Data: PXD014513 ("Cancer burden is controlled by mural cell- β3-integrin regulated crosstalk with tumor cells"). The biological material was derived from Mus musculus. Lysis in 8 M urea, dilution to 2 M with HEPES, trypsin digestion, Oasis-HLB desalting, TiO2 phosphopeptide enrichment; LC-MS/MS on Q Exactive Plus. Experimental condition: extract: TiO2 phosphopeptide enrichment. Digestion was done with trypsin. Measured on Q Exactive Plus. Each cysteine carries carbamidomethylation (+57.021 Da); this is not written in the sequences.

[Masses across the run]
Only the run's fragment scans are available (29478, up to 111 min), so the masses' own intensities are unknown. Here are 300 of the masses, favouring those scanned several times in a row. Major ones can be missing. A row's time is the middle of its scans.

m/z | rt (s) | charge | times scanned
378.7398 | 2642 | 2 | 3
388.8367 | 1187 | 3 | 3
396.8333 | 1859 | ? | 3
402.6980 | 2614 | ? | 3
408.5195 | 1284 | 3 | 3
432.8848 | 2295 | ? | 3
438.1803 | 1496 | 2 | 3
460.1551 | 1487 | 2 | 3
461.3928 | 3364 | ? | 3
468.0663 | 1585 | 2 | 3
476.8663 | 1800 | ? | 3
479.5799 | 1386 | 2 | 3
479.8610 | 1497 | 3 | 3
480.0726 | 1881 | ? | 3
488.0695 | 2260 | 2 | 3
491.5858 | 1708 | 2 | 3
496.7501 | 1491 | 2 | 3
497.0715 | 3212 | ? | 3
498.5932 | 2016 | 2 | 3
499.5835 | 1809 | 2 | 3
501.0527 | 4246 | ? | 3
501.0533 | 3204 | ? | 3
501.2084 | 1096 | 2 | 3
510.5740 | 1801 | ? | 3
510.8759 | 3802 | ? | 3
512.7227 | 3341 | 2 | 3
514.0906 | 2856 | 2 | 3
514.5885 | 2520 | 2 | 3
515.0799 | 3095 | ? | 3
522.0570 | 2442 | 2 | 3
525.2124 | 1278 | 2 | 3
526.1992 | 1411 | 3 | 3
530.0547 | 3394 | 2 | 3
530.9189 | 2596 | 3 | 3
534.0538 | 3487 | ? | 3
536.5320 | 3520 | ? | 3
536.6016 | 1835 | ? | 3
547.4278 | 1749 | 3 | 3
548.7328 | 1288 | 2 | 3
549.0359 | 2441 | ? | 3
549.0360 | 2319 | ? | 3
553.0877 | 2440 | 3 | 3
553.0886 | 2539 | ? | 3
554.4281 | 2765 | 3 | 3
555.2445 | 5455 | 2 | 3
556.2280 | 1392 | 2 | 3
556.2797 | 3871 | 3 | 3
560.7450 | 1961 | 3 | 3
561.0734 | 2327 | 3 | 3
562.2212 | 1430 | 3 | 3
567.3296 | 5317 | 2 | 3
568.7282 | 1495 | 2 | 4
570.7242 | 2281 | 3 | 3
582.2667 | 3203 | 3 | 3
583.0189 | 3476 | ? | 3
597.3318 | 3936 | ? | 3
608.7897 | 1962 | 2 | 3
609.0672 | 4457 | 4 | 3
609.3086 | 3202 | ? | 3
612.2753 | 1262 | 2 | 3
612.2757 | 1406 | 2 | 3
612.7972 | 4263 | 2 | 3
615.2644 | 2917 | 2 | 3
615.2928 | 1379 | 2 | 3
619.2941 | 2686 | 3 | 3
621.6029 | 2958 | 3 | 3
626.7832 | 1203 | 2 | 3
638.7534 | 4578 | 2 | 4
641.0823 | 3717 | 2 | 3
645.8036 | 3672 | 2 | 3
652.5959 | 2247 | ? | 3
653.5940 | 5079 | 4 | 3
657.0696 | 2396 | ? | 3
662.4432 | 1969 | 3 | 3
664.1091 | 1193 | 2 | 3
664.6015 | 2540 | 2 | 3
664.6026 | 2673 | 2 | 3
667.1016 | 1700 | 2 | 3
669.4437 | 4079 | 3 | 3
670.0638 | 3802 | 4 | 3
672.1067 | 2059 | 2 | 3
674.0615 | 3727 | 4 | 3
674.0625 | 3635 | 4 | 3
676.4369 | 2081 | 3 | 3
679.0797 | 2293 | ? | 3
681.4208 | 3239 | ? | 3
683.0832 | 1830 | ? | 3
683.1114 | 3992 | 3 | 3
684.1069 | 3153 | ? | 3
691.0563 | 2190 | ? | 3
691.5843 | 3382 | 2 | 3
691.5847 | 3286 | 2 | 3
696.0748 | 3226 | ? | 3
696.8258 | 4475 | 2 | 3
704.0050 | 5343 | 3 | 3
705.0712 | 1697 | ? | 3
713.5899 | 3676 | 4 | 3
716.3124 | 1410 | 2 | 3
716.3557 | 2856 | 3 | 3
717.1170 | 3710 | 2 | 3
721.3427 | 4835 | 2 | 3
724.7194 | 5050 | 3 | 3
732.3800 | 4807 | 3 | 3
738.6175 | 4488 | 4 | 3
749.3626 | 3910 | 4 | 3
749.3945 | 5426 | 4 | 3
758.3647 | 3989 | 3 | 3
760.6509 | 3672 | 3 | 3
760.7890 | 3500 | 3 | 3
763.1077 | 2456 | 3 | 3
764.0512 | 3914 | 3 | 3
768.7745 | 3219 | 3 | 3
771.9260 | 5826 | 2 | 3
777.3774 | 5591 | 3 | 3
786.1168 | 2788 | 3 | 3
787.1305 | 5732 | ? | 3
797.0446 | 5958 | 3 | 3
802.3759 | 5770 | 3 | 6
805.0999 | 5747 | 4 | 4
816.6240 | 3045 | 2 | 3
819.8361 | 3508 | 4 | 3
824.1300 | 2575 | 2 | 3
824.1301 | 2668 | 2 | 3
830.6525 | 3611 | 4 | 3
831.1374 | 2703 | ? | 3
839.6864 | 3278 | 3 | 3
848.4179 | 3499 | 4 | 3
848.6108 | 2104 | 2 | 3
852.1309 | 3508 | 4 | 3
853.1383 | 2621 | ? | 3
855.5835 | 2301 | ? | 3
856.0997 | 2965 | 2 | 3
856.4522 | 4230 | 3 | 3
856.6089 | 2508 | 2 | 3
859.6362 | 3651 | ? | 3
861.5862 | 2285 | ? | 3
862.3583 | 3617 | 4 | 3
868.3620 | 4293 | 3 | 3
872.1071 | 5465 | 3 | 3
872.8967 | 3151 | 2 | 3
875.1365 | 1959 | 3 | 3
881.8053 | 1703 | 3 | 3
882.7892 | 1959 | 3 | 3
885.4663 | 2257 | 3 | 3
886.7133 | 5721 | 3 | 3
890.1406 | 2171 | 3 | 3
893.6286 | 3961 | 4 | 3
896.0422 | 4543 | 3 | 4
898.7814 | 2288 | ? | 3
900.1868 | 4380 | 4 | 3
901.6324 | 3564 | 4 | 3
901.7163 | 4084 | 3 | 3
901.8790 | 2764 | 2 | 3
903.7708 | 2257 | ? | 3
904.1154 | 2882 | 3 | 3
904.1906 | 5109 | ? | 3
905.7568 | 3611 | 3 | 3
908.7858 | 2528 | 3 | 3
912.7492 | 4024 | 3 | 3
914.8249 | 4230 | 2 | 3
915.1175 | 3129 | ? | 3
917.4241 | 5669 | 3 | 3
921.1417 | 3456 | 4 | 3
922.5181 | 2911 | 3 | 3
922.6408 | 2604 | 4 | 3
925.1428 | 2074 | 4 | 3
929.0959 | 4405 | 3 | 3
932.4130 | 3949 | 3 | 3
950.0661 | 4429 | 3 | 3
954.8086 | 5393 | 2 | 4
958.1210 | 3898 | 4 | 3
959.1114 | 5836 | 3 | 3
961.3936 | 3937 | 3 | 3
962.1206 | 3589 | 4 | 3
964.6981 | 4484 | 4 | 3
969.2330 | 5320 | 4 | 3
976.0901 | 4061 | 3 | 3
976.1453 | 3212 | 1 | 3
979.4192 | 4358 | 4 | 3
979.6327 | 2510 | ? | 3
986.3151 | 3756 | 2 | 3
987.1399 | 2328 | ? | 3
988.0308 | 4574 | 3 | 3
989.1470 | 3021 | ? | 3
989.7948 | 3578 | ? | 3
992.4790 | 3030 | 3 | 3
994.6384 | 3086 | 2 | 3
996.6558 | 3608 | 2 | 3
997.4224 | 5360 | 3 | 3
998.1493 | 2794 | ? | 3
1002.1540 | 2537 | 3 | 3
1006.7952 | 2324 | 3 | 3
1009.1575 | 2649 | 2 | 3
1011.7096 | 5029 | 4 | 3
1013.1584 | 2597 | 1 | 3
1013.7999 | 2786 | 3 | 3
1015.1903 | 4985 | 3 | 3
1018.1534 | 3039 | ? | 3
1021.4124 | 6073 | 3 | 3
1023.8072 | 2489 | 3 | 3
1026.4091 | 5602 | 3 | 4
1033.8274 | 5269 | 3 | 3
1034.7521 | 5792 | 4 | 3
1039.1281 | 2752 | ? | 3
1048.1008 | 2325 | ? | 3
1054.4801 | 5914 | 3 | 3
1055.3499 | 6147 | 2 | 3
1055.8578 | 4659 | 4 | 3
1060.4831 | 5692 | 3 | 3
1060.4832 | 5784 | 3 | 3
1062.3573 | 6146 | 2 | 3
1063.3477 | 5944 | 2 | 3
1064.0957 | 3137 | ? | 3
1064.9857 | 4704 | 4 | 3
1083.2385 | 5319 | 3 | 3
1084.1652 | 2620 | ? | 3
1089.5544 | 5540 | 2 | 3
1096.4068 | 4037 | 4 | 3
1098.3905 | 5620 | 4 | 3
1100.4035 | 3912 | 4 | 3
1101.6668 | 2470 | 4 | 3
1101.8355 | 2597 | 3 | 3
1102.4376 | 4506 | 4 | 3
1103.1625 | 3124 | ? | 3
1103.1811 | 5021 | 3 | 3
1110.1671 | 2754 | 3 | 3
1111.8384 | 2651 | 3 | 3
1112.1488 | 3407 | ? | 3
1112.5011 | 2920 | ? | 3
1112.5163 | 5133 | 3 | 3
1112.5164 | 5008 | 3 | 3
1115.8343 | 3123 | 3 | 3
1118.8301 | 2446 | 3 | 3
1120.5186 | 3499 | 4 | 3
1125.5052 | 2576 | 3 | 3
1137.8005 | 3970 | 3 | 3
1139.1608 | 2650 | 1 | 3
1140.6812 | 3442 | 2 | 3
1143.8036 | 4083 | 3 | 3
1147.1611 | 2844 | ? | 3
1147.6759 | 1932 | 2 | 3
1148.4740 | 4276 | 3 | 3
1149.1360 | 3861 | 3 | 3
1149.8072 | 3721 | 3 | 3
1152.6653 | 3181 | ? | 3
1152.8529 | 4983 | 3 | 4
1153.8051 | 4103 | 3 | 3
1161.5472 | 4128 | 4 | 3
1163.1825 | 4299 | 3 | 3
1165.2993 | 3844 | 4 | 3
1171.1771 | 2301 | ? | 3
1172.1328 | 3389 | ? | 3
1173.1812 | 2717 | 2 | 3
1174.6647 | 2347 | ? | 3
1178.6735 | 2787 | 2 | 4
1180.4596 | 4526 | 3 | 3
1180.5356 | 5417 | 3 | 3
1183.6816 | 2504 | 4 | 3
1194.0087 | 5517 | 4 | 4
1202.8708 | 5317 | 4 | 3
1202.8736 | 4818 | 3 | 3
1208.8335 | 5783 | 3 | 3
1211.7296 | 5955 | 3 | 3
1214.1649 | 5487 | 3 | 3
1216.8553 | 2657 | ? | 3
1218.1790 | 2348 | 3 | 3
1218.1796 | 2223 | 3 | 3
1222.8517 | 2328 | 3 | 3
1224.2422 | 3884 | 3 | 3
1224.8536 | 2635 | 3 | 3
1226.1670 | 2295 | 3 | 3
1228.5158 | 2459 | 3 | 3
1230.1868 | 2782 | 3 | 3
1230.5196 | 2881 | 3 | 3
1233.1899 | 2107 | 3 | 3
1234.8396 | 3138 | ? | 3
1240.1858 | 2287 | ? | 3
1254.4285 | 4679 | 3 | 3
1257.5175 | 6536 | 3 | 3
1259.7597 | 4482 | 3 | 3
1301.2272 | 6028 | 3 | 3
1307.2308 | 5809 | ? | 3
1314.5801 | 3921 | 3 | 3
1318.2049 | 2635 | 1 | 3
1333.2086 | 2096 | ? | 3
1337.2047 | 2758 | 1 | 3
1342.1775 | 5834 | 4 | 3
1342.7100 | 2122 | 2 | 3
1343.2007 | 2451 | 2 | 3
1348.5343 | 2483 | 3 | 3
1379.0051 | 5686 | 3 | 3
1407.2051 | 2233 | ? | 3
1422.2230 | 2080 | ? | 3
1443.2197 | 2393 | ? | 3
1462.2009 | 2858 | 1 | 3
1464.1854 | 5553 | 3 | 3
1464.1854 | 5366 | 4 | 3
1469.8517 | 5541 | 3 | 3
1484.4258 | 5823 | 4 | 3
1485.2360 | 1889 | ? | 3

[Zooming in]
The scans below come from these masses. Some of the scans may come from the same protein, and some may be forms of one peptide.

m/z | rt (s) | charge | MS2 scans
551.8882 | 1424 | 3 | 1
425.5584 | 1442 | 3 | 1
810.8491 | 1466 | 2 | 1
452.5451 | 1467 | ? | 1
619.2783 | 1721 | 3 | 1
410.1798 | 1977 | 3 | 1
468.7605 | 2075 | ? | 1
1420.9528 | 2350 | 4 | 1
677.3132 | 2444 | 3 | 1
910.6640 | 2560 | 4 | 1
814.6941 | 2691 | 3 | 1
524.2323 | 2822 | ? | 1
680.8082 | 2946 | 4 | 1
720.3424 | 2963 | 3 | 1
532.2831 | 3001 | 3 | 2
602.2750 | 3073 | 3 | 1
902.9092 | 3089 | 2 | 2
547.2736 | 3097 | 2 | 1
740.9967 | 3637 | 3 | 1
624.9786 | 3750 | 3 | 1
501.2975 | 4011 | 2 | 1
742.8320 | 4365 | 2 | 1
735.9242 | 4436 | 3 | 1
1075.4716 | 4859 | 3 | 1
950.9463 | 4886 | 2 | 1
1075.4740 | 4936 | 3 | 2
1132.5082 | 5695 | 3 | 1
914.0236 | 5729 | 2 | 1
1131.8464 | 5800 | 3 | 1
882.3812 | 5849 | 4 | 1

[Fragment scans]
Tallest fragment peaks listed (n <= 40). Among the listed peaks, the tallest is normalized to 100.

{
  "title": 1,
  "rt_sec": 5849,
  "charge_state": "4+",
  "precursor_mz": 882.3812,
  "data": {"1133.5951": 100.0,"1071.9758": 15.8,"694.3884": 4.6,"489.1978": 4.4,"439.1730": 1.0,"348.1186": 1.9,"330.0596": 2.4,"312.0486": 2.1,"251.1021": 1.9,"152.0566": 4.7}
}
Interpreted peaks: {"1133.5951": "y10", "1071.9758": "y19-H3PO4++", "694.3884": "y6", "489.1978": "b4-H2O", "251.1021": "internal YS", "439.1730": "internal WDH"}
Match: [Acetyl]-VDYSVWDHIEVS[Phospho]DDEDETHPNIDTASLFR
Est. probability: 35%
Competing matches: [Acetyl]-VDYS[Phospho]VWDHIEVSDDEDETHPNIDTASLFR (20%); [Acetyl]-VDYSVWDHIEVSDDEDET[Phospho]HPNIDTASLFR (5%); other (40%)
The site of the modification is ambiguous.
From: Hsp90 co-chaperone Cdc37 (Cdc37, Q61081), if the peptide is right

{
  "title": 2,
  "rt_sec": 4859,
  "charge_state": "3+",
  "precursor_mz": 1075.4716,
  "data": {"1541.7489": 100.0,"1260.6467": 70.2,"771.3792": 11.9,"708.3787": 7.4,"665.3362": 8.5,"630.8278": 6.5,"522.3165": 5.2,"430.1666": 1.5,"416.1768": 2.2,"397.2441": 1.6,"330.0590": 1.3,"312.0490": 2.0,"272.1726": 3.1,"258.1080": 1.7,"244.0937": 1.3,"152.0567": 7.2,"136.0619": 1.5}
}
Interpreted peaks: {"1541.7489": "y15-H3PO4", "1260.6467": "y12", "771.3792": "y15-H3PO4++", "665.3362": "y13-H3PO4++", "708.3787": "y6", "630.8278": "y12++", "522.3165": "y4", "272.1726": "y2", "416.1768": "b5", "258.1080": "internal GEA", "244.0937": "b3"}
Match: GGEATWSGSEFEISFPDS[Phospho]PGAQAQADHLPR
Est. probability: 90%
From: Golgi reassembly-stacking protein 1 (Gorasp1, Q91X51)

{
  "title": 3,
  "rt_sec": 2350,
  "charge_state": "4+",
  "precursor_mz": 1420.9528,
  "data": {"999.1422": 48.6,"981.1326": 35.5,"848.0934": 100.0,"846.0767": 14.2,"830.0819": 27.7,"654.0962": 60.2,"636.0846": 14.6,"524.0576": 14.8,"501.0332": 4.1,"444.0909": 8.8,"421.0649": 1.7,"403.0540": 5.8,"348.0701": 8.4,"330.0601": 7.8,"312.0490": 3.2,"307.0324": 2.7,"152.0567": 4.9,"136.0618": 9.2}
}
Interpreted peaks: none made
Match: unassigned

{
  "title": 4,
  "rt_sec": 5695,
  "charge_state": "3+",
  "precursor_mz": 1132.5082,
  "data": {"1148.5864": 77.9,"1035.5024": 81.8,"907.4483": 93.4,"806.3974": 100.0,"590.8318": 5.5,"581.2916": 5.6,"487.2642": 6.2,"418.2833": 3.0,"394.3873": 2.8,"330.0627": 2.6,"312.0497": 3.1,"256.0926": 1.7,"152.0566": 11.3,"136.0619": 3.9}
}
Interpreted peaks: {"806.3974": "y6", "907.4483": "y7", "1035.5024": "y8", "1148.5864": "y9", "581.2916": "y4"}
Match: IASSSSENNFLSGSPSS[Phospho]PMGDILQTPQFQMR as its M+2 isotope
Est. probability: 20%
Competing matches: IASSSSENNFLSGS[Phospho]PSSPMGDILQTPQFQMR as its M+2 isotope (15%); IASSSSENNFLSGSPS[Phospho]SPMGDILQTPQFQMR as its M+2 isotope (5%); other (60%)
The site of the modification is ambiguous.
From: Nuclear mitotic apparatus protein 1 (Numa1, E9Q7G0), if the peptide is right

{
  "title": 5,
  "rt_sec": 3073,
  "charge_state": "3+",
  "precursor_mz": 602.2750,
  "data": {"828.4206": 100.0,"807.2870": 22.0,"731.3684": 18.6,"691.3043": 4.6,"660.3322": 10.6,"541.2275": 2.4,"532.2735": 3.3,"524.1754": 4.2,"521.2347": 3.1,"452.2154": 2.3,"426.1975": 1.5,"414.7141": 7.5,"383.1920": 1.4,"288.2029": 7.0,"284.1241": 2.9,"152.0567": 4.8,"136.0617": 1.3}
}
Interpreted peaks: {"828.4206": "y7", "807.2870": "b8", "731.3684": "y6", "660.3322": "y5", "414.7141": "y7++", "288.2029": "y2", "524.1754": "b5", "532.2735": "y4", "284.1241": "internal PAD", "541.2275": "internal PAQED", "452.2154": "internal PAPAD", "426.1975": "b5-H3PO4", "383.1920": "internal PADV"}
Match: STS[Phospho]PAPADVAPAQEDLR
Est. probability: 60%
Competing matches: S[Phospho]TSPAPADVAPAQEDLR (20%); ST[Phospho]SPAPADVAPAQEDLR (10%)
The site of the modification is ambiguous.
From: Ras GTPase-activating protein-binding protein 1 (G3bp1, P97855)

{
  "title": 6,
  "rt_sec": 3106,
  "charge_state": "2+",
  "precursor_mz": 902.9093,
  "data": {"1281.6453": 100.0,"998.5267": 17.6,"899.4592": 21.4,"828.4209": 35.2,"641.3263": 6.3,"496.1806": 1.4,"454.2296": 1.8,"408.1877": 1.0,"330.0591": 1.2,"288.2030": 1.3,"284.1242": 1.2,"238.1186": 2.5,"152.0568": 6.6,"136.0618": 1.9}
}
Interpreted peaks: {"1281.6453": "y12", "828.4209": "y7", "899.4592": "y8", "998.5267": "y9", "641.3263": "y12++", "454.2296": "internal PADVA", "288.2030": "y2", "284.1242": "internal PAD"}
Match: STS[Phospho]PAPADVAPAQEDLR
Est. probability: 70%
Competing matches: S[Phospho]TSPAPADVAPAQEDLR (10%); ST[Phospho]SPAPADVAPAQEDLR (10%)
The site of the modification is ambiguous.
From: Ras GTPase-activating protein-binding protein 1 (G3bp1, P97855)

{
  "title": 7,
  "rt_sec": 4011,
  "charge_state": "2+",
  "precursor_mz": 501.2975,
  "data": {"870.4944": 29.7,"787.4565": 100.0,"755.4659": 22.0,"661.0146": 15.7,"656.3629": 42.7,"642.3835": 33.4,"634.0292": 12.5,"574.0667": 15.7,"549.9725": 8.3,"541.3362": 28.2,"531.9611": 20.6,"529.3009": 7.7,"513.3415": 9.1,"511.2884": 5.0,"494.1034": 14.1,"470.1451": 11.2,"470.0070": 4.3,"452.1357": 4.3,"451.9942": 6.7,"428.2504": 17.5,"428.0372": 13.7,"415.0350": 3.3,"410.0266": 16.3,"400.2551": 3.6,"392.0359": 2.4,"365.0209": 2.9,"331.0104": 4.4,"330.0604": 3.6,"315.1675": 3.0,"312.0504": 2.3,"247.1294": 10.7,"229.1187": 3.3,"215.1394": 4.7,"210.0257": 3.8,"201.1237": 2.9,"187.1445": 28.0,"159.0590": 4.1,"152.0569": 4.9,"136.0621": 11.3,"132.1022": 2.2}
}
Interpreted peaks: {"642.3835": "b6", "870.4944": "b8", "541.3362": "y5-H2O", "755.4659": "b7", "428.2504": "internal KALD", "247.1294": "y2", "229.1187": "y2-H2O", "201.1237": "b2", "132.1022": "y1"}
Match: LSIEKALDL
Est. probability: 95%
From: Endoplasmic reticulum aminopeptidase 1 (Erap1, Q9EQH2)

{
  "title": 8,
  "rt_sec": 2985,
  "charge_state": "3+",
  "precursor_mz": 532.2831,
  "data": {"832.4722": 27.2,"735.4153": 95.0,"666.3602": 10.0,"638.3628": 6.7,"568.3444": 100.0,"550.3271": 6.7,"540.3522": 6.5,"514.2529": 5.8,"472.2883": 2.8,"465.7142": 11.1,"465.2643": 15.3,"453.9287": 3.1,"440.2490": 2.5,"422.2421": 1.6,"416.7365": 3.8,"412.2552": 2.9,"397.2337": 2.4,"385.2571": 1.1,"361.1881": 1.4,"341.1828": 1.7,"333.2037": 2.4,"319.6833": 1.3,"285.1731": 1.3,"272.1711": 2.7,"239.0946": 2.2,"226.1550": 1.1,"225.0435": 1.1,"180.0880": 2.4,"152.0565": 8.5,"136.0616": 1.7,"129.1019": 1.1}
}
Interpreted peaks: {"568.3444": "b6", "735.4153": "y7-H3PO4", "832.4722": "y8-H3PO4", "465.2643": "y9-H3PO4++", "638.3628": "y6-H3PO4", "540.3522": "a6", "514.2529": "y9++", "416.7365": "y8-H3PO4++", "412.2552": "b4", "472.2883": "y4", "272.1711": "y2", "440.2490": "internal PSVGV", "333.2037": "b7++", "341.1828": "internal PSVG", "319.6833": "y6-H3PO4++", "285.1731": "y5++", "385.2571": "y3", "226.1550": "b2"}
Match: KPSVGVPPPS[Phospho]PSLPR
Est. probability: 99%
From: NHS-like protein 3 (Nhsl3, A2A7S8)

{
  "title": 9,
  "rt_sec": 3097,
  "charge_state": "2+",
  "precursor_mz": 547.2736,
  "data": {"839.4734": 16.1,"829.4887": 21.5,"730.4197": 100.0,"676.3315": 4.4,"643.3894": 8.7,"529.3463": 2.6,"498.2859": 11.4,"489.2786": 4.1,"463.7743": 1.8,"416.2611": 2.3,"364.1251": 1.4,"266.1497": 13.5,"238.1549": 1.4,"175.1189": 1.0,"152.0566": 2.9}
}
Interpreted peaks: {"730.4197": "y6", "829.4887": "y7", "266.1497": "b3-H3PO4", "498.2859": "precursor-H3PO4++", "643.3894": "y5", "529.3463": "y4", "416.2611": "y3", "463.7743": "y8++", "364.1251": "b3", "175.1189": "y1"}
Match: S[Phospho]PVSNLQLR
Est. probability: 99%
From: Protein AF-10 (Mllt10, O54826)

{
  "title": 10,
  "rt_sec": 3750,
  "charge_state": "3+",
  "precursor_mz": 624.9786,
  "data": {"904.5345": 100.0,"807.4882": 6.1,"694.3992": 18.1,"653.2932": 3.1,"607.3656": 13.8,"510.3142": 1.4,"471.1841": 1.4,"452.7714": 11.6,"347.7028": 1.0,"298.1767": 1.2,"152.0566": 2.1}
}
Interpreted peaks: {"904.5345": "y8", "694.3992": "y6", "607.3656": "y5", "452.7714": "y8++", "807.4882": "y7", "471.1841": "b5-H3PO4", "510.3142": "y4", "298.1767": "internal TVP", "347.7028": "y6++"}
Match: S[Phospho]DSQASLTVPLSPHVVR
Est. probability: 40%
Competing matches: SDS[Phospho]QASLTVPLSPHVVR (35%); SDSQAS[Phospho]LTVPLSPHVVR (10%); other (15%)
The site of the modification is ambiguous.
From: Guanine nucleotide exchange protein SMCR8 (Smcr8, Q3UMB5)

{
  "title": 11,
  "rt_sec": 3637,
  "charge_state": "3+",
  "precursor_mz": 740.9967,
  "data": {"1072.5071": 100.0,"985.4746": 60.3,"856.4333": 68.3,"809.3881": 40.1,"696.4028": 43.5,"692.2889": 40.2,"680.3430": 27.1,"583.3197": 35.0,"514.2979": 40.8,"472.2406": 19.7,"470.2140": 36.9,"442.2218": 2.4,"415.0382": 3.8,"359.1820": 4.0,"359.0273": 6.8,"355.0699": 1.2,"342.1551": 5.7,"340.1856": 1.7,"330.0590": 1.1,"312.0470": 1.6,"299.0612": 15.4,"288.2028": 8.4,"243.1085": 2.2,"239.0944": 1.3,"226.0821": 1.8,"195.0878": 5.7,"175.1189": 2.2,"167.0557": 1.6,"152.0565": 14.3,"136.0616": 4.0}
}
Interpreted peaks: {"1072.5071": "y9-H3PO4", "856.4333": "y7-H3PO4", "985.4746": "y8-H3PO4", "696.4028": "y6-H3PO4", "514.2979": "y4", "809.3881": "b7", "470.2140": "b4", "583.3197": "y5-H3PO4", "288.2028": "y2", "342.1551": "b3", "195.0878": "b2", "442.2218": "a4", "243.1085": "internal NQ", "175.1189": "y1", "340.1856": "internal PLE"}
Match: GHFQPLENQSECLS[Phospho]PELR
Est. probability: 99%
From: Zinc finger protein 655 (Znf655, Q9CZP3)

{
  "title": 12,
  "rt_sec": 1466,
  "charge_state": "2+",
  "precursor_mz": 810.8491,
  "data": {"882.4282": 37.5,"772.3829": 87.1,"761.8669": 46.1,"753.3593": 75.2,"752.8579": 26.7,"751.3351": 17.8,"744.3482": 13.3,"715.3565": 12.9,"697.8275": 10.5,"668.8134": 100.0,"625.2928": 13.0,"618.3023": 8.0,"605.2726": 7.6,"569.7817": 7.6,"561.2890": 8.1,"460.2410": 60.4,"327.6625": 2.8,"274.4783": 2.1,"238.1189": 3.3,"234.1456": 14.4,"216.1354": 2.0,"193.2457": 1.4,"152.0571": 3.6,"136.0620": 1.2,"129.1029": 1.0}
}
Interpreted peaks: {"668.8134": "y13-H3PO4++", "772.3829": "y8", "460.2410": "y4", "761.8669": "precursor-H3PO4++", "882.4282": "y9-H2O", "751.3351": "b7-H3PO4", "234.1456": "y2", "625.2928": "y12-H3PO4++", "715.3565": "y7", "561.2890": "y5", "618.3023": "y6", "216.1354": "y2-H2O", "129.1029": "y1-H2O"}
Match: VSSET[Phospho]HQGPGTPESK
Est. probability: 75%
Competing matches: VSS[Phospho]ETHQGPGTPESK (20%)
The site of the modification is ambiguous.
From: Nuclear mitotic apparatus protein 1 (Numa1, E9Q7G0)

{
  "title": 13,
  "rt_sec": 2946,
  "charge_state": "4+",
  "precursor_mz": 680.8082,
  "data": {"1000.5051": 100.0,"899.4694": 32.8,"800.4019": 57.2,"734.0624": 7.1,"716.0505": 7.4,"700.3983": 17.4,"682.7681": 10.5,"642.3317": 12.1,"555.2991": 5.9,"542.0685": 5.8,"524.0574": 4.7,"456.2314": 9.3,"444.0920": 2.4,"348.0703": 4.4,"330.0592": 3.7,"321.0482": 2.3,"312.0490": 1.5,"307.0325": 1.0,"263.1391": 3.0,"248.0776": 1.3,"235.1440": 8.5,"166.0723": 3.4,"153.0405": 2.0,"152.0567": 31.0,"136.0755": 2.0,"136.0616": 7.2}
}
Interpreted peaks: {"800.4019": "y8", "899.4694": "y9", "642.3317": "y6", "682.7681": "b11++", "456.2314": "y4", "555.2991": "y5", "136.0755": "immonium Y"}
Match: S[Phospho]RS[Phospho]PLDKDAYAPSSSVVGTSVGSHR
Est. probability: 35%
Competing matches: SRS[Phospho]PLDKDAY[Phospho]APSSSVVGTSVGSHR (15%); S[Phospho]RSPLDKDAY[Phospho]APSSSVVGTSVGSHR (5%); SRS[Phospho]PLDKDAYAPS[Phospho]SSVVGTSVGSHR (5%); other (40%)
The site of the modification is ambiguous.
From: RNA-binding protein 15 (Rbm15, Q0VBL3), if the peptide is right

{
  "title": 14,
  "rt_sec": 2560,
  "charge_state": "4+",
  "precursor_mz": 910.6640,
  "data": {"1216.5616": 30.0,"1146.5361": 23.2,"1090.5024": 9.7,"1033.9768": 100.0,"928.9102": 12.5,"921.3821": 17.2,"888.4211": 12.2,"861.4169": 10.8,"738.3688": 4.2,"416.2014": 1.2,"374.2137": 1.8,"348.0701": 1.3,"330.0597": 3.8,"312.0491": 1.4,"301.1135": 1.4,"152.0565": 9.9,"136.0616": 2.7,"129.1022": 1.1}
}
Interpreted peaks: {"1033.9768": "y20++", "1216.5616": "y25-H3PO4++", "1146.5361": "y23++", "928.9102": "y18++", "888.4211": "y9", "1090.5024": "y11", "738.3688": "b15-H3PO4++", "374.2137": "y3", "416.2014": "y8++"}
Match: DEKPIQAEAQAS[Phospho]PGAPINQSGHQDTTGPGSTDAQR
Est. probability: 60%
Competing matches: other (40%)
From: Leucine-rich repeat flightless-interacting protein 1 (Lrrfip1, Q3UZ39), if the peptide is right

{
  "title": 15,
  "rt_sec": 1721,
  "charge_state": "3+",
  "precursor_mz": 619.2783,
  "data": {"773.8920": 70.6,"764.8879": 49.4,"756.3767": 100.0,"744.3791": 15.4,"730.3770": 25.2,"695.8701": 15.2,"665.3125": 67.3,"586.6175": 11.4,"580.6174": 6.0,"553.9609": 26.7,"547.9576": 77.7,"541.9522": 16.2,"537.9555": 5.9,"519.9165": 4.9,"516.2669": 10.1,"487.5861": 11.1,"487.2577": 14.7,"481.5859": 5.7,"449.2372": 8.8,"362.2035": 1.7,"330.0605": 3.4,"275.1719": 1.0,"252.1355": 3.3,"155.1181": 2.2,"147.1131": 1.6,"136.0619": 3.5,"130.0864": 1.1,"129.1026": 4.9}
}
Interpreted peaks: {"665.3125": "y6", "695.8701": "y13-H3PO4++", "586.6175": "precursor-H3PO4+++", "449.2372": "y4", "129.1026": "y1-H2O", "362.2035": "y3", "147.1131": "y1", "130.0864": "y1-NH3", "275.1719": "y2"}
Match: LSS[Phospho]LRAS[Phospho]TSKSESSQK
Est. probability: 20%
Competing matches: LS[Phospho]SLRAS[Phospho]TSKSESSQK (15%); LSS[Phospho]LRASTS[Phospho]KSESSQK (15%); LS[Phospho]SLRASTS[Phospho]KSESSQK (10%); other (40%)
The site of the modification is ambiguous.
From: Small ribosomal subunit protein eS6 (Rps6, P62754), if the peptide is right

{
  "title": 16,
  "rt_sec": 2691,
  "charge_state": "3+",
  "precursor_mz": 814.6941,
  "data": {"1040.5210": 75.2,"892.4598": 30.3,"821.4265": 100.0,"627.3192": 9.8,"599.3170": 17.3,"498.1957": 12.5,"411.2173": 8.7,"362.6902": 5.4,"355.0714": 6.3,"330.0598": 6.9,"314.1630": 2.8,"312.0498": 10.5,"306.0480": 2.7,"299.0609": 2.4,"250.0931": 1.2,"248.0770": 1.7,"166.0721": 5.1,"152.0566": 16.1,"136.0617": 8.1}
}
Interpreted peaks: {"821.4265": "y9", "892.4598": "y10", "498.1957": "b6-H3PO4", "627.3192": "y7", "411.2173": "y9++", "362.6902": "y8++", "314.1630": "y7++"}
Match: GGS[Phospho]EGQPEGSVASNNVAPPPPGGSGR
Est. probability: 40%
Competing matches: GGSEGQPEGSVAS[Phospho]NNVAPPPPGGSGR (10%); GGSEGQPEGS[Phospho]VASNNVAPPPPGGSGR (10%); other (40%)
The site of the modification is ambiguous.
From: NHS-like protein 3 (Nhsl3, A2A7S8), if the peptide is right

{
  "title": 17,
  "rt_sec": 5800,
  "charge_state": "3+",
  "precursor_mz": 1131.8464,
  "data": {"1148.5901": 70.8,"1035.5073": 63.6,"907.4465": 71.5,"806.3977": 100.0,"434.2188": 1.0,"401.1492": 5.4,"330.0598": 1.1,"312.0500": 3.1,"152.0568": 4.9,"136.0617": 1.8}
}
Interpreted peaks: {"806.3977": "y6", "907.4465": "y7", "1148.5901": "y9", "1035.5073": "y8", "401.1492": "internal PMGD", "434.2188": "y3"}
Match: IASSSSENNFLSGS[Phospho]PSSPMGDILQTPQFQMR
Est. probability: 15%
Competing matches: IASSSSENNFLSGSPSS[Phospho]PMGDILQTPQFQMR (15%); IASSSSENNFLSGSPS[Phospho]SPMGDILQTPQFQMR (5%); other (65%)
The site of the modification is ambiguous.
From: Nuclear mitotic apparatus protein 1 (Numa1, E9Q7G0), if the peptide is right

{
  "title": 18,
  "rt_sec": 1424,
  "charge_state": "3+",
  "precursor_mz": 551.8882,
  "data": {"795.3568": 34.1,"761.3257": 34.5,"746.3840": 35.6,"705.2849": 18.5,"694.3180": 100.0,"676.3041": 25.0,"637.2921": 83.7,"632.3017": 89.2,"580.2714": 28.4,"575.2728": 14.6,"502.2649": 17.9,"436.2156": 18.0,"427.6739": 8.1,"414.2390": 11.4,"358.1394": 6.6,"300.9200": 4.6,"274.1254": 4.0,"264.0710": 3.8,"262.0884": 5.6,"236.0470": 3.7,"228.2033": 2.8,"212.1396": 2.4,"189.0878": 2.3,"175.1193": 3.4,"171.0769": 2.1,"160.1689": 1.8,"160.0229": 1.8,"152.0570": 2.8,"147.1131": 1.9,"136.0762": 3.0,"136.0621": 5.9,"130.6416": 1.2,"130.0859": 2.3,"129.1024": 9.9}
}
Interpreted peaks: {"694.3180": "y8", "637.2921": "y7", "761.3257": "b7-H3PO4", "795.3568": "y9", "580.2714": "y6", "676.3041": "y8-H2O", "436.2156": "y4", "175.1193": "y1", "136.0762": "immonium Y"}
Match: GGS[Phospho]REYETGGGSSSSR
Est. probability: 85%
Competing matches: other (15%)
From: RNA-binding protein 15 (Rbm15, Q0VBL3)

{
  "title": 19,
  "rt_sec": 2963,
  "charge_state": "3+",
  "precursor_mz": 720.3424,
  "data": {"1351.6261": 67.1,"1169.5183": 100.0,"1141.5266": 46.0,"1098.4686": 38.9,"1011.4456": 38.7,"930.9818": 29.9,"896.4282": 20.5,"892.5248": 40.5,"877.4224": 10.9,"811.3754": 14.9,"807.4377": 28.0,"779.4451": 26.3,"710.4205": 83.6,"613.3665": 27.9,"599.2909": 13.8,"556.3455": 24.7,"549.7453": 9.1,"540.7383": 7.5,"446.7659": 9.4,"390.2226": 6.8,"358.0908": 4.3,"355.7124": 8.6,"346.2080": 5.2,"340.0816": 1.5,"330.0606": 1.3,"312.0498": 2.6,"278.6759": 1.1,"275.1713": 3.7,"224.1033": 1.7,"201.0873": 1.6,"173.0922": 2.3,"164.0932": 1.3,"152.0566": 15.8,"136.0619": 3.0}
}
Interpreted peaks: {"1169.5183": "b11", "710.4205": "y8", "1351.6261": "b13-H3PO4", "1141.5266": "a11", "892.5248": "y10-H3PO4", "1011.4456": "b9", "930.9818": "y19-H3PO4++", "613.3665": "y7", "779.4451": "y9-H3PO4", "556.3455": "y6", "896.4282": "b8", "599.2909": "b5", "877.4224": "y9", "446.7659": "y10-H3PO4++", "549.7453": "b10++", "355.7124": "y8++", "540.7383": "b10-H2O++", "390.2226": "y9-H3PO4++", "346.2080": "y4", "275.1713": "y3", "173.0922": "a2", "201.0873": "b2", "278.6759": "y6++"}
Match: AENQRPAEDSALS[Phospho]PGPLAGAK
Est. probability: 99%
From: Leucine-rich repeat flightless-interacting protein 1 (Lrrfip1, Q3UZ39)

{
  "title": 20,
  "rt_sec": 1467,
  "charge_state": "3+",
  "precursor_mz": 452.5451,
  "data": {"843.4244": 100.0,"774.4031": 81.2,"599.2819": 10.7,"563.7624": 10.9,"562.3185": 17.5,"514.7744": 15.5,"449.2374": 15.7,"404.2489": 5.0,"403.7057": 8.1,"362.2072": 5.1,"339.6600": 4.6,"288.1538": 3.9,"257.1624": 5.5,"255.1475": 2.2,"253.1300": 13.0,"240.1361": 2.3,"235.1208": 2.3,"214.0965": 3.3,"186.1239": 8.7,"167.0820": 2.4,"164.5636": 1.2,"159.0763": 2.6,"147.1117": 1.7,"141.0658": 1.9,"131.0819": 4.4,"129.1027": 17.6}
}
Interpreted peaks: {"843.4244": "y8-H3PO4", "774.4031": "y7", "129.1027": "y1-H2O", "562.3185": "y5", "449.2374": "y4", "514.7744": "y10-H3PO4++", "563.7624": "y10++", "599.2819": "y11++", "186.1239": "internal GK", "257.1624": "y2-H2O", "362.2072": "y3", "131.0819": "a2", "288.1538": "internal LSS", "159.0763": "b2", "141.0658": "b2-H2O", "147.1117": "y1"}
Match: GTAGKS[Phospho]PDLSSQK
Est. probability: 99%
From: 1-phosphatidylinositol 3-phosphate 5-kinase (Pikfyve, Q9Z1T6)

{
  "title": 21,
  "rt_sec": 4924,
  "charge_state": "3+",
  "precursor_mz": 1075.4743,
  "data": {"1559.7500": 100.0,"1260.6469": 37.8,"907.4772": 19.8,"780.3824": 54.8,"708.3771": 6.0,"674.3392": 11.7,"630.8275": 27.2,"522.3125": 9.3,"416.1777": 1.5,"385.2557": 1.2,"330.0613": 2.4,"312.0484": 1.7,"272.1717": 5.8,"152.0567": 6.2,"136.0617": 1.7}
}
Interpreted peaks: {"1559.7500": "y15", "780.3824": "y15++", "1260.6469": "y12", "630.8275": "y12++", "907.4772": "y8", "674.3392": "y13++", "522.3125": "y4", "708.3771": "y6", "272.1717": "y2", "416.1777": "b5", "385.2557": "y3"}
Match: GGEATWS[Phospho]GSEFEISFPDSPGAQAQADHLPR
Est. probability: 40%
Competing matches: GGEATWSGS[Phospho]EFEISFPDSPGAQAQADHLPR (35%); GGEATWSGSEFEIS[Phospho]FPDSPGAQAQADHLPR (15%)
The site of the modification is ambiguous.
From: Golgi reassembly-stacking protein 1 (Gorasp1, Q91X51)

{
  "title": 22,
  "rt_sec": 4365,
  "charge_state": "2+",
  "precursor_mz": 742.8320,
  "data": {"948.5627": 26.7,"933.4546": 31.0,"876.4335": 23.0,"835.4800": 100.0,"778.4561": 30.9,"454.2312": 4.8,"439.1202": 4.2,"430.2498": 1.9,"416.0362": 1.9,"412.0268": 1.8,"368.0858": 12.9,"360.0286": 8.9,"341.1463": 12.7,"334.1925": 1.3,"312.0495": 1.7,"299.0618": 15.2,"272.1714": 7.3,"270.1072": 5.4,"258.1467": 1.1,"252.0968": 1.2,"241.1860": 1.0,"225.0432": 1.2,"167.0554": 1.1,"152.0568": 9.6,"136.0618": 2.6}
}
Interpreted peaks: {"835.4800": "y9-H3PO4", "933.4546": "y9", "778.4561": "y8-H3PO4", "948.5627": "y10-H3PO4", "876.4335": "y8", "368.0858": "b3", "341.1463": "b4-H3PO4", "272.1714": "y2", "270.1072": "b3-H3PO4", "454.2312": "b5-H3PO4", "439.1202": "b4"}
Match: S[Phospho]AEALGPGALVS[Phospho]PR
Est. probability: 90%
From: Rho GTPase-activating protein 23 (Arhgap23, Q69ZH9)

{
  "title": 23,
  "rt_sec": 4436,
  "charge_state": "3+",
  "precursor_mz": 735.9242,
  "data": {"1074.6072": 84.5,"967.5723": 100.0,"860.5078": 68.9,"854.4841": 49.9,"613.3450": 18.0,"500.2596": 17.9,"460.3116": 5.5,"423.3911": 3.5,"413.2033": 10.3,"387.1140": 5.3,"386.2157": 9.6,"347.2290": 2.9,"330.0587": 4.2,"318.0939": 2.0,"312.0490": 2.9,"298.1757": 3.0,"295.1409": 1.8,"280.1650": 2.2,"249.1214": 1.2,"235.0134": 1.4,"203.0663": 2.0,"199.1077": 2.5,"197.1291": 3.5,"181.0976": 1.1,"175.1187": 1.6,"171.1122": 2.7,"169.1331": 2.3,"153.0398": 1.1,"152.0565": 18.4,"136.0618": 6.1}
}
Interpreted peaks: none made
Match: no confident match

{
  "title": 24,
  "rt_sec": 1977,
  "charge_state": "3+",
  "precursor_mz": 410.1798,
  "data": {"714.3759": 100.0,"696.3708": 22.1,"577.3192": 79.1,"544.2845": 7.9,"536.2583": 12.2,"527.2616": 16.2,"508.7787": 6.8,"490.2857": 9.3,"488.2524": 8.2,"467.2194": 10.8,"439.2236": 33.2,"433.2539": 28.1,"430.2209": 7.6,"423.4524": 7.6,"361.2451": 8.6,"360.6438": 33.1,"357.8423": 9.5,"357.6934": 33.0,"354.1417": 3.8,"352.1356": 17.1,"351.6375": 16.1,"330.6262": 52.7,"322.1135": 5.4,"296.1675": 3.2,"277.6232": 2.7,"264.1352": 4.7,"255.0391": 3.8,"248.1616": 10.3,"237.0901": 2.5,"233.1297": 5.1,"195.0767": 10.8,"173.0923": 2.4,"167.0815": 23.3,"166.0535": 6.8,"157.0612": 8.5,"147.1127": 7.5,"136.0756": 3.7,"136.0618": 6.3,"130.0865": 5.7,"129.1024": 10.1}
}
Interpreted peaks: {"714.3759": "y6", "577.3192": "y5", "439.2236": "y7++", "357.6934": "y6++", "696.3708": "y6-H2O", "248.1616": "y2", "129.1024": "y1-H2O", "490.2857": "y4", "361.2451": "y3", "157.0612": "b2-H3PO4", "430.2209": "y7-H2O++", "147.1127": "y1", "130.0865": "y1-NH3", "354.1417": "internal HSE", "255.0391": "b2", "136.0756": "immonium Y", "277.6232": "b5-H3PO4++"}
Match: SS[Phospho]PYHSELTK
Est. probability: 70%
Competing matches: S[Phospho]SPYHSELTK (30%)
The site of the modification is ambiguous.
From: Protein SREK1IP1 (Srek1ip1, Q4V9W2)

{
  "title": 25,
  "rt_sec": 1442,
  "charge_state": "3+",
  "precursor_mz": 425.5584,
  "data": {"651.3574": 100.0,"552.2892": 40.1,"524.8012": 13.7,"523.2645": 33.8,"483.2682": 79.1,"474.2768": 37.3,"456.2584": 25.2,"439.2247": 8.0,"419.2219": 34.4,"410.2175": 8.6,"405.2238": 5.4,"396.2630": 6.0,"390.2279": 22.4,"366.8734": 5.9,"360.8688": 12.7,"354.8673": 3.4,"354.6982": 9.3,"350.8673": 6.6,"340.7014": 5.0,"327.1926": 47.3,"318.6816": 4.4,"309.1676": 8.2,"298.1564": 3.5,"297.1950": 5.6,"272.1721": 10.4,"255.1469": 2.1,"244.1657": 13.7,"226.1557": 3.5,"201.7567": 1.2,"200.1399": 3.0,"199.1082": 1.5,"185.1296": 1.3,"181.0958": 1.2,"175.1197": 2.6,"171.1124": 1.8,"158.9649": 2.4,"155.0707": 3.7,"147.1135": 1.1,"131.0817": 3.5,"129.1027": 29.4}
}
Interpreted peaks: {"651.3574": "y6-H3PO4", "483.2682": "y4", "552.2892": "y5-H3PO4", "474.2768": "y9-H3PO4++", "523.2645": "y9++", "390.2279": "y7-H3PO4++", "524.8012": "y10-H3PO4++", "272.1721": "y2", "396.2630": "internal PAKV", "297.1950": "internal PAK", "200.1399": "internal AK", "175.1197": "y1", "255.1469": "y2-NH3", "171.1124": "internal TP-CO", "199.1082": "internal TP", "181.0958": "internal TP-H2O"}
Match: KTPAKVS[Phospho]PNPR
Est. probability: 99%
From: Nuclear mitotic apparatus protein 1 (Numa1, E9Q7G0)

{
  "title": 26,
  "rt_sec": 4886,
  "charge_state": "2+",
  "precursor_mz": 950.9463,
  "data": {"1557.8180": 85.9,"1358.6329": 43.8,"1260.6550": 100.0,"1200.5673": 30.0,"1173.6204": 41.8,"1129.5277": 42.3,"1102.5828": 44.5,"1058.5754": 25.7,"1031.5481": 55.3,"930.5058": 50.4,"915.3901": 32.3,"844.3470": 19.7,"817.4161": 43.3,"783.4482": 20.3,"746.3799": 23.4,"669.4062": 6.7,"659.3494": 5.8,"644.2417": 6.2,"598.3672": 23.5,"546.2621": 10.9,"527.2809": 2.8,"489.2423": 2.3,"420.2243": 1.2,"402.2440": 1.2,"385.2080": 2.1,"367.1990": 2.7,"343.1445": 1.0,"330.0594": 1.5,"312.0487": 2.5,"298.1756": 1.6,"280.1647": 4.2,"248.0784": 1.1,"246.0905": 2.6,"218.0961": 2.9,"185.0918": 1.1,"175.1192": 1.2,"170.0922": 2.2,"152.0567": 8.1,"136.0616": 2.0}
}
Interpreted peaks: {"1260.6550": "y14-H3PO4", "1557.8180": "y17-H3PO4", "1031.5481": "y11-H3PO4", "930.5058": "y10-H3PO4", "1102.5828": "y12-H3PO4", "1358.6329": "y14", "817.4161": "y9-H3PO4", "1129.5277": "y11", "1173.6204": "y13-H3PO4", "915.3901": "y9", "1200.5673": "y12", "746.3799": "y8-H3PO4", "546.2621": "y6-H3PO4", "644.2417": "y6", "659.3494": "y7-H3PO4", "280.1647": "internal PSL-H2O", "218.0961": "a2", "527.2809": "internal PSLSAA", "246.0905": "b2", "489.2423": "y5-H3PO4", "385.2080": "internal PSLS", "298.1756": "internal PSL", "175.1192": "y1", "185.0918": "internal PS", "343.1445": "b3"}
Match: NMPSLSAATLASLGGTS[Phospho]SR
Est. probability: 40%
Competing matches: NMPSLSAATLASLGGTSS[Phospho]R (40%); NMPSLSAATLASLGGT[Phospho]SSR (20%)
The site of the modification is ambiguous.
From: Leucine-rich repeat flightless-interacting protein 1 (Lrrfip1, Q3UZ39)

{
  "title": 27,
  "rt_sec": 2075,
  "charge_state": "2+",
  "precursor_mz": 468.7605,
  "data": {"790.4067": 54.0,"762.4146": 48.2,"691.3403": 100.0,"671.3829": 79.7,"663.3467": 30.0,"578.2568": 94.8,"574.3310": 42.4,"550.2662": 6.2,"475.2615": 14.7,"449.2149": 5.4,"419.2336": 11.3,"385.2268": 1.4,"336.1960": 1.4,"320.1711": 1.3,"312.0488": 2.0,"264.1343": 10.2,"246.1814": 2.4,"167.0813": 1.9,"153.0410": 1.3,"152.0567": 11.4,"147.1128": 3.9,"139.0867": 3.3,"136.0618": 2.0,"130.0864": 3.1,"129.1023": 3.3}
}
Interpreted peaks: {"691.3403": "b5", "578.2568": "b4", "790.4067": "b6", "762.4146": "a6", "663.3467": "a5", "449.2149": "b3", "147.1128": "y1", "129.1023": "y1-H2O", "130.0864": "y1-NH3", "246.1814": "y2", "320.1711": "b2"}
Match: RYEEIVK
Est. probability: 85%
Competing matches: other (15%)
From: Elongation factor 1-alpha 1 (Eef1a1, P10126)

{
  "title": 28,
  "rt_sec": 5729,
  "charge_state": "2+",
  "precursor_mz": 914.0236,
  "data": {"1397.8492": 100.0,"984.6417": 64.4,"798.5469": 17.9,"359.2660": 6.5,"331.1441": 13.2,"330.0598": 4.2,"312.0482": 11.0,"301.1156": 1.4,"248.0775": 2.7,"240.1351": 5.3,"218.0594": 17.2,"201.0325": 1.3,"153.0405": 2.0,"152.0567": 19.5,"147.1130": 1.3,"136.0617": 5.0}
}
Interpreted peaks: {"1397.8492": "y13", "984.6417": "y9", "798.5469": "y7", "218.0594": "b2", "331.1441": "b3", "359.2660": "y3", "301.1156": "internal DAN", "147.1130": "y1"}
Match: GCIVDANLSVLNLVIVK
Est. probability: 90%
From: Small ribosomal subunit protein eS6 (Rps6, P62754)

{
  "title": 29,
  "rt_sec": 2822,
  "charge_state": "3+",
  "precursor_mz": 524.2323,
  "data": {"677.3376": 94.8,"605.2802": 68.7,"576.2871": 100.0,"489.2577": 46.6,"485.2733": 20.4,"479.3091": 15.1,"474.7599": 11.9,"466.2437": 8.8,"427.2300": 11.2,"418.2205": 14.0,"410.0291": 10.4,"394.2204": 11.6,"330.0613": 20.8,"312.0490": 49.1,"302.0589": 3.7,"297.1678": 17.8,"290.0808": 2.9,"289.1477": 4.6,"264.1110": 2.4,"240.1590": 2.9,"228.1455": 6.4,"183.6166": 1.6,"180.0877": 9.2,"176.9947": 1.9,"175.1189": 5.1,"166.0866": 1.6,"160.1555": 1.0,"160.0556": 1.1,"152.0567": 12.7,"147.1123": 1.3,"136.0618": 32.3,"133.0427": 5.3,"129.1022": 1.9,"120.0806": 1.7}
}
Interpreted peaks: {"576.2871": "y5", "677.3376": "y6", "605.2802": "b5", "489.2577": "y4", "297.1678": "b3-H3PO4", "418.2205": "y3", "394.2204": "b4-H3PO4", "228.1455": "b2", "133.0427": "immonium C(cam)", "175.1189": "y1", "290.0808": "internal CE"}
Match: RAS[Phospho]PLCETSAGWR
Est. probability: 99%
From: RNA-binding protein 15 (Rbm15, Q0VBL3)

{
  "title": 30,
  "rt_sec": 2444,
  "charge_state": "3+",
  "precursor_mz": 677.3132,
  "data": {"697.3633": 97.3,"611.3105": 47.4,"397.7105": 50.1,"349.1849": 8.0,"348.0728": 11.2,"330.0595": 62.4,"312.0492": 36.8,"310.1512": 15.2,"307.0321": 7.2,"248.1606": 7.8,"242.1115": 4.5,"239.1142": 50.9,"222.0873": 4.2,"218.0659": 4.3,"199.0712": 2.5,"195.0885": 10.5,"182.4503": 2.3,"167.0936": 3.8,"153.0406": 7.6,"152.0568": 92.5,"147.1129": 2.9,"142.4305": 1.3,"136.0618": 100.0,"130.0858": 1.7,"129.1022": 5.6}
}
Interpreted peaks: {"697.3633": "y6", "239.1142": "b2", "397.7105": "y7++", "611.3105": "b6", "310.1512": "b3", "349.1849": "y6++", "248.1606": "y2", "129.1022": "y1-H2O", "147.1129": "y1", "130.0858": "y1-NH3"}
Match: THASTLSEELS[Phospho]PPSHQTK
Est. probability: 80%
Competing matches: THASTLS[Phospho]EELSPPSHQTK (5%); other (15%)
The site of the modification is ambiguous.
From: Nuclear mitotic apparatus protein 1 (Numa1, E9Q7G0)

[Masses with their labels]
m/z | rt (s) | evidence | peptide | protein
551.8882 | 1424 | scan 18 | GGS[Phospho]REYETGGGSSSSR | Rbm15
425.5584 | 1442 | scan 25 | KTPAKVS[Phospho]PNPR | Numa1
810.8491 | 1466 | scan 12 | VSSET[Phospho]HQGPGTPESK (site uncertain) | Numa1
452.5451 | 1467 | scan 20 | GTAGKS[Phospho]PDLSSQK | Pikfyve
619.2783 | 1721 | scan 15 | LSS[Phospho]LRAS[Phospho]TSKSESSQK (only a guess) | Rps6, if the peptide is right
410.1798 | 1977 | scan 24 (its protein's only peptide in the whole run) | SS[Phospho]PYHSELTK (site uncertain) | Srek1ip1 (rests on one peptide)
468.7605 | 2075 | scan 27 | RYEEIVK | Eef1a1
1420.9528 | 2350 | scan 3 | unknown | -
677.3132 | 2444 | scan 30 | THASTLSEELS[Phospho]PPSHQTK (site uncertain) | Numa1
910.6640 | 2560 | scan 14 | DEKPIQAEAQAS[Phospho]PGAPINQSGHQDTTGPGSTDAQR (uncertain) | Lrrfip1, if the peptide is right
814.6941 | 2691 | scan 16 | GGS[Phospho]EGQPEGSVASNNVAPPPPGGSGR (only a guess) | Nhsl3, if the peptide is right
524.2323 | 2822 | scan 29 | RAS[Phospho]PLCETSAGWR | Rbm15
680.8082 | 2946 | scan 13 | S[Phospho]RS[Phospho]PLDKDAYAPSSSVVGTSVGSHR (only a guess) | Rbm15, if the peptide is right
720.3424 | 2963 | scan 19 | AENQRPAEDSALS[Phospho]PGPLAGAK | Lrrfip1
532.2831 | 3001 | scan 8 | KPSVGVPPPS[Phospho]PSLPR | Nhsl3
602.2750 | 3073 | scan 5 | STS[Phospho]PAPADVAPAQEDLR (site uncertain) | G3bp1
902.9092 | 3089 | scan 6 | STS[Phospho]PAPADVAPAQEDLR (site uncertain) | G3bp1
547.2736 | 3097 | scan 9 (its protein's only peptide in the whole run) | S[Phospho]PVSNLQLR | Mllt10 (rests on one peptide)
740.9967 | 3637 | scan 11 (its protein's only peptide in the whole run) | GHFQPLENQSECLS[Phospho]PELR | Znf655 (rests on one peptide)
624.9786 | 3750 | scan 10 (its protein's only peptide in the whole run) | S[Phospho]DSQASLTVPLSPHVVR (site uncertain) | Smcr8 (rests on one peptide)
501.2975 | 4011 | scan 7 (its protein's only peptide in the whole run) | LSIEKALDL | Erap1 (rests on one peptide)
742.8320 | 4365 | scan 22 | S[Phospho]AEALGPGALVS[Phospho]PR | Arhgap23
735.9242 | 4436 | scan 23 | unknown | -
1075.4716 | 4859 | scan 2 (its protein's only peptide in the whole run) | GGEATWSGSEFEISFPDS[Phospho]PGAQAQADHLPR | Gorasp1 (rests on one peptide)
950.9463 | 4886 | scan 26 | NMPSLSAATLASLGGTS[Phospho]SR (site uncertain) | Lrrfip1
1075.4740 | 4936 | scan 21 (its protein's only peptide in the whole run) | GGEATWS[Phospho]GSEFEISFPDSPGAQAQADHLPR (site uncertain) | Gorasp1 (rests on one peptide)
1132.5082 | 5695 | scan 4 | IASSSSENNFLSGSPSS[Phospho]PMGDILQTPQFQMR as its M+2 isotope (only a guess) | Numa1, if the peptide is right
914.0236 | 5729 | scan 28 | GCIVDANLSVLNLVIVK | Rps6
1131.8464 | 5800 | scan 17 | IASSSSENNFLSGS[Phospho]PSSPMGDILQTPQFQMR (only a guess) | Numa1, if the peptide is right
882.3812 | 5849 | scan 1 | [Acetyl]-VDYSVWDHIEVS[Phospho]DDEDETHPNIDTASLFR (only a guess) | Cdc37, if the peptide is right

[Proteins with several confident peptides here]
- Scans 12, 25 and 30: 3 peptides of Nuclear mitotic apparatus protein 1 (Numa1, E9Q7G0). These scans cover residues 157-174, 1972-1986 and 2053-2063 of its 2094 residues. Scans 4 and 17 may belong here too.
- Scans 18 and 29: 2 peptides of RNA-binding protein 15 (Rbm15, Q0VBL3). These scans cover residues 18-30 and 106-121 of its 962 residues. Scan 13 may belong here too.
- Scans 19 and 26: 2 peptides of Leucine-rich repeat flightless-interacting protein 1 (Lrrfip1, Q3UZ39). These scans cover residues 67-85 and 290-310 of its 729 residues. Scan 14 may belong here too.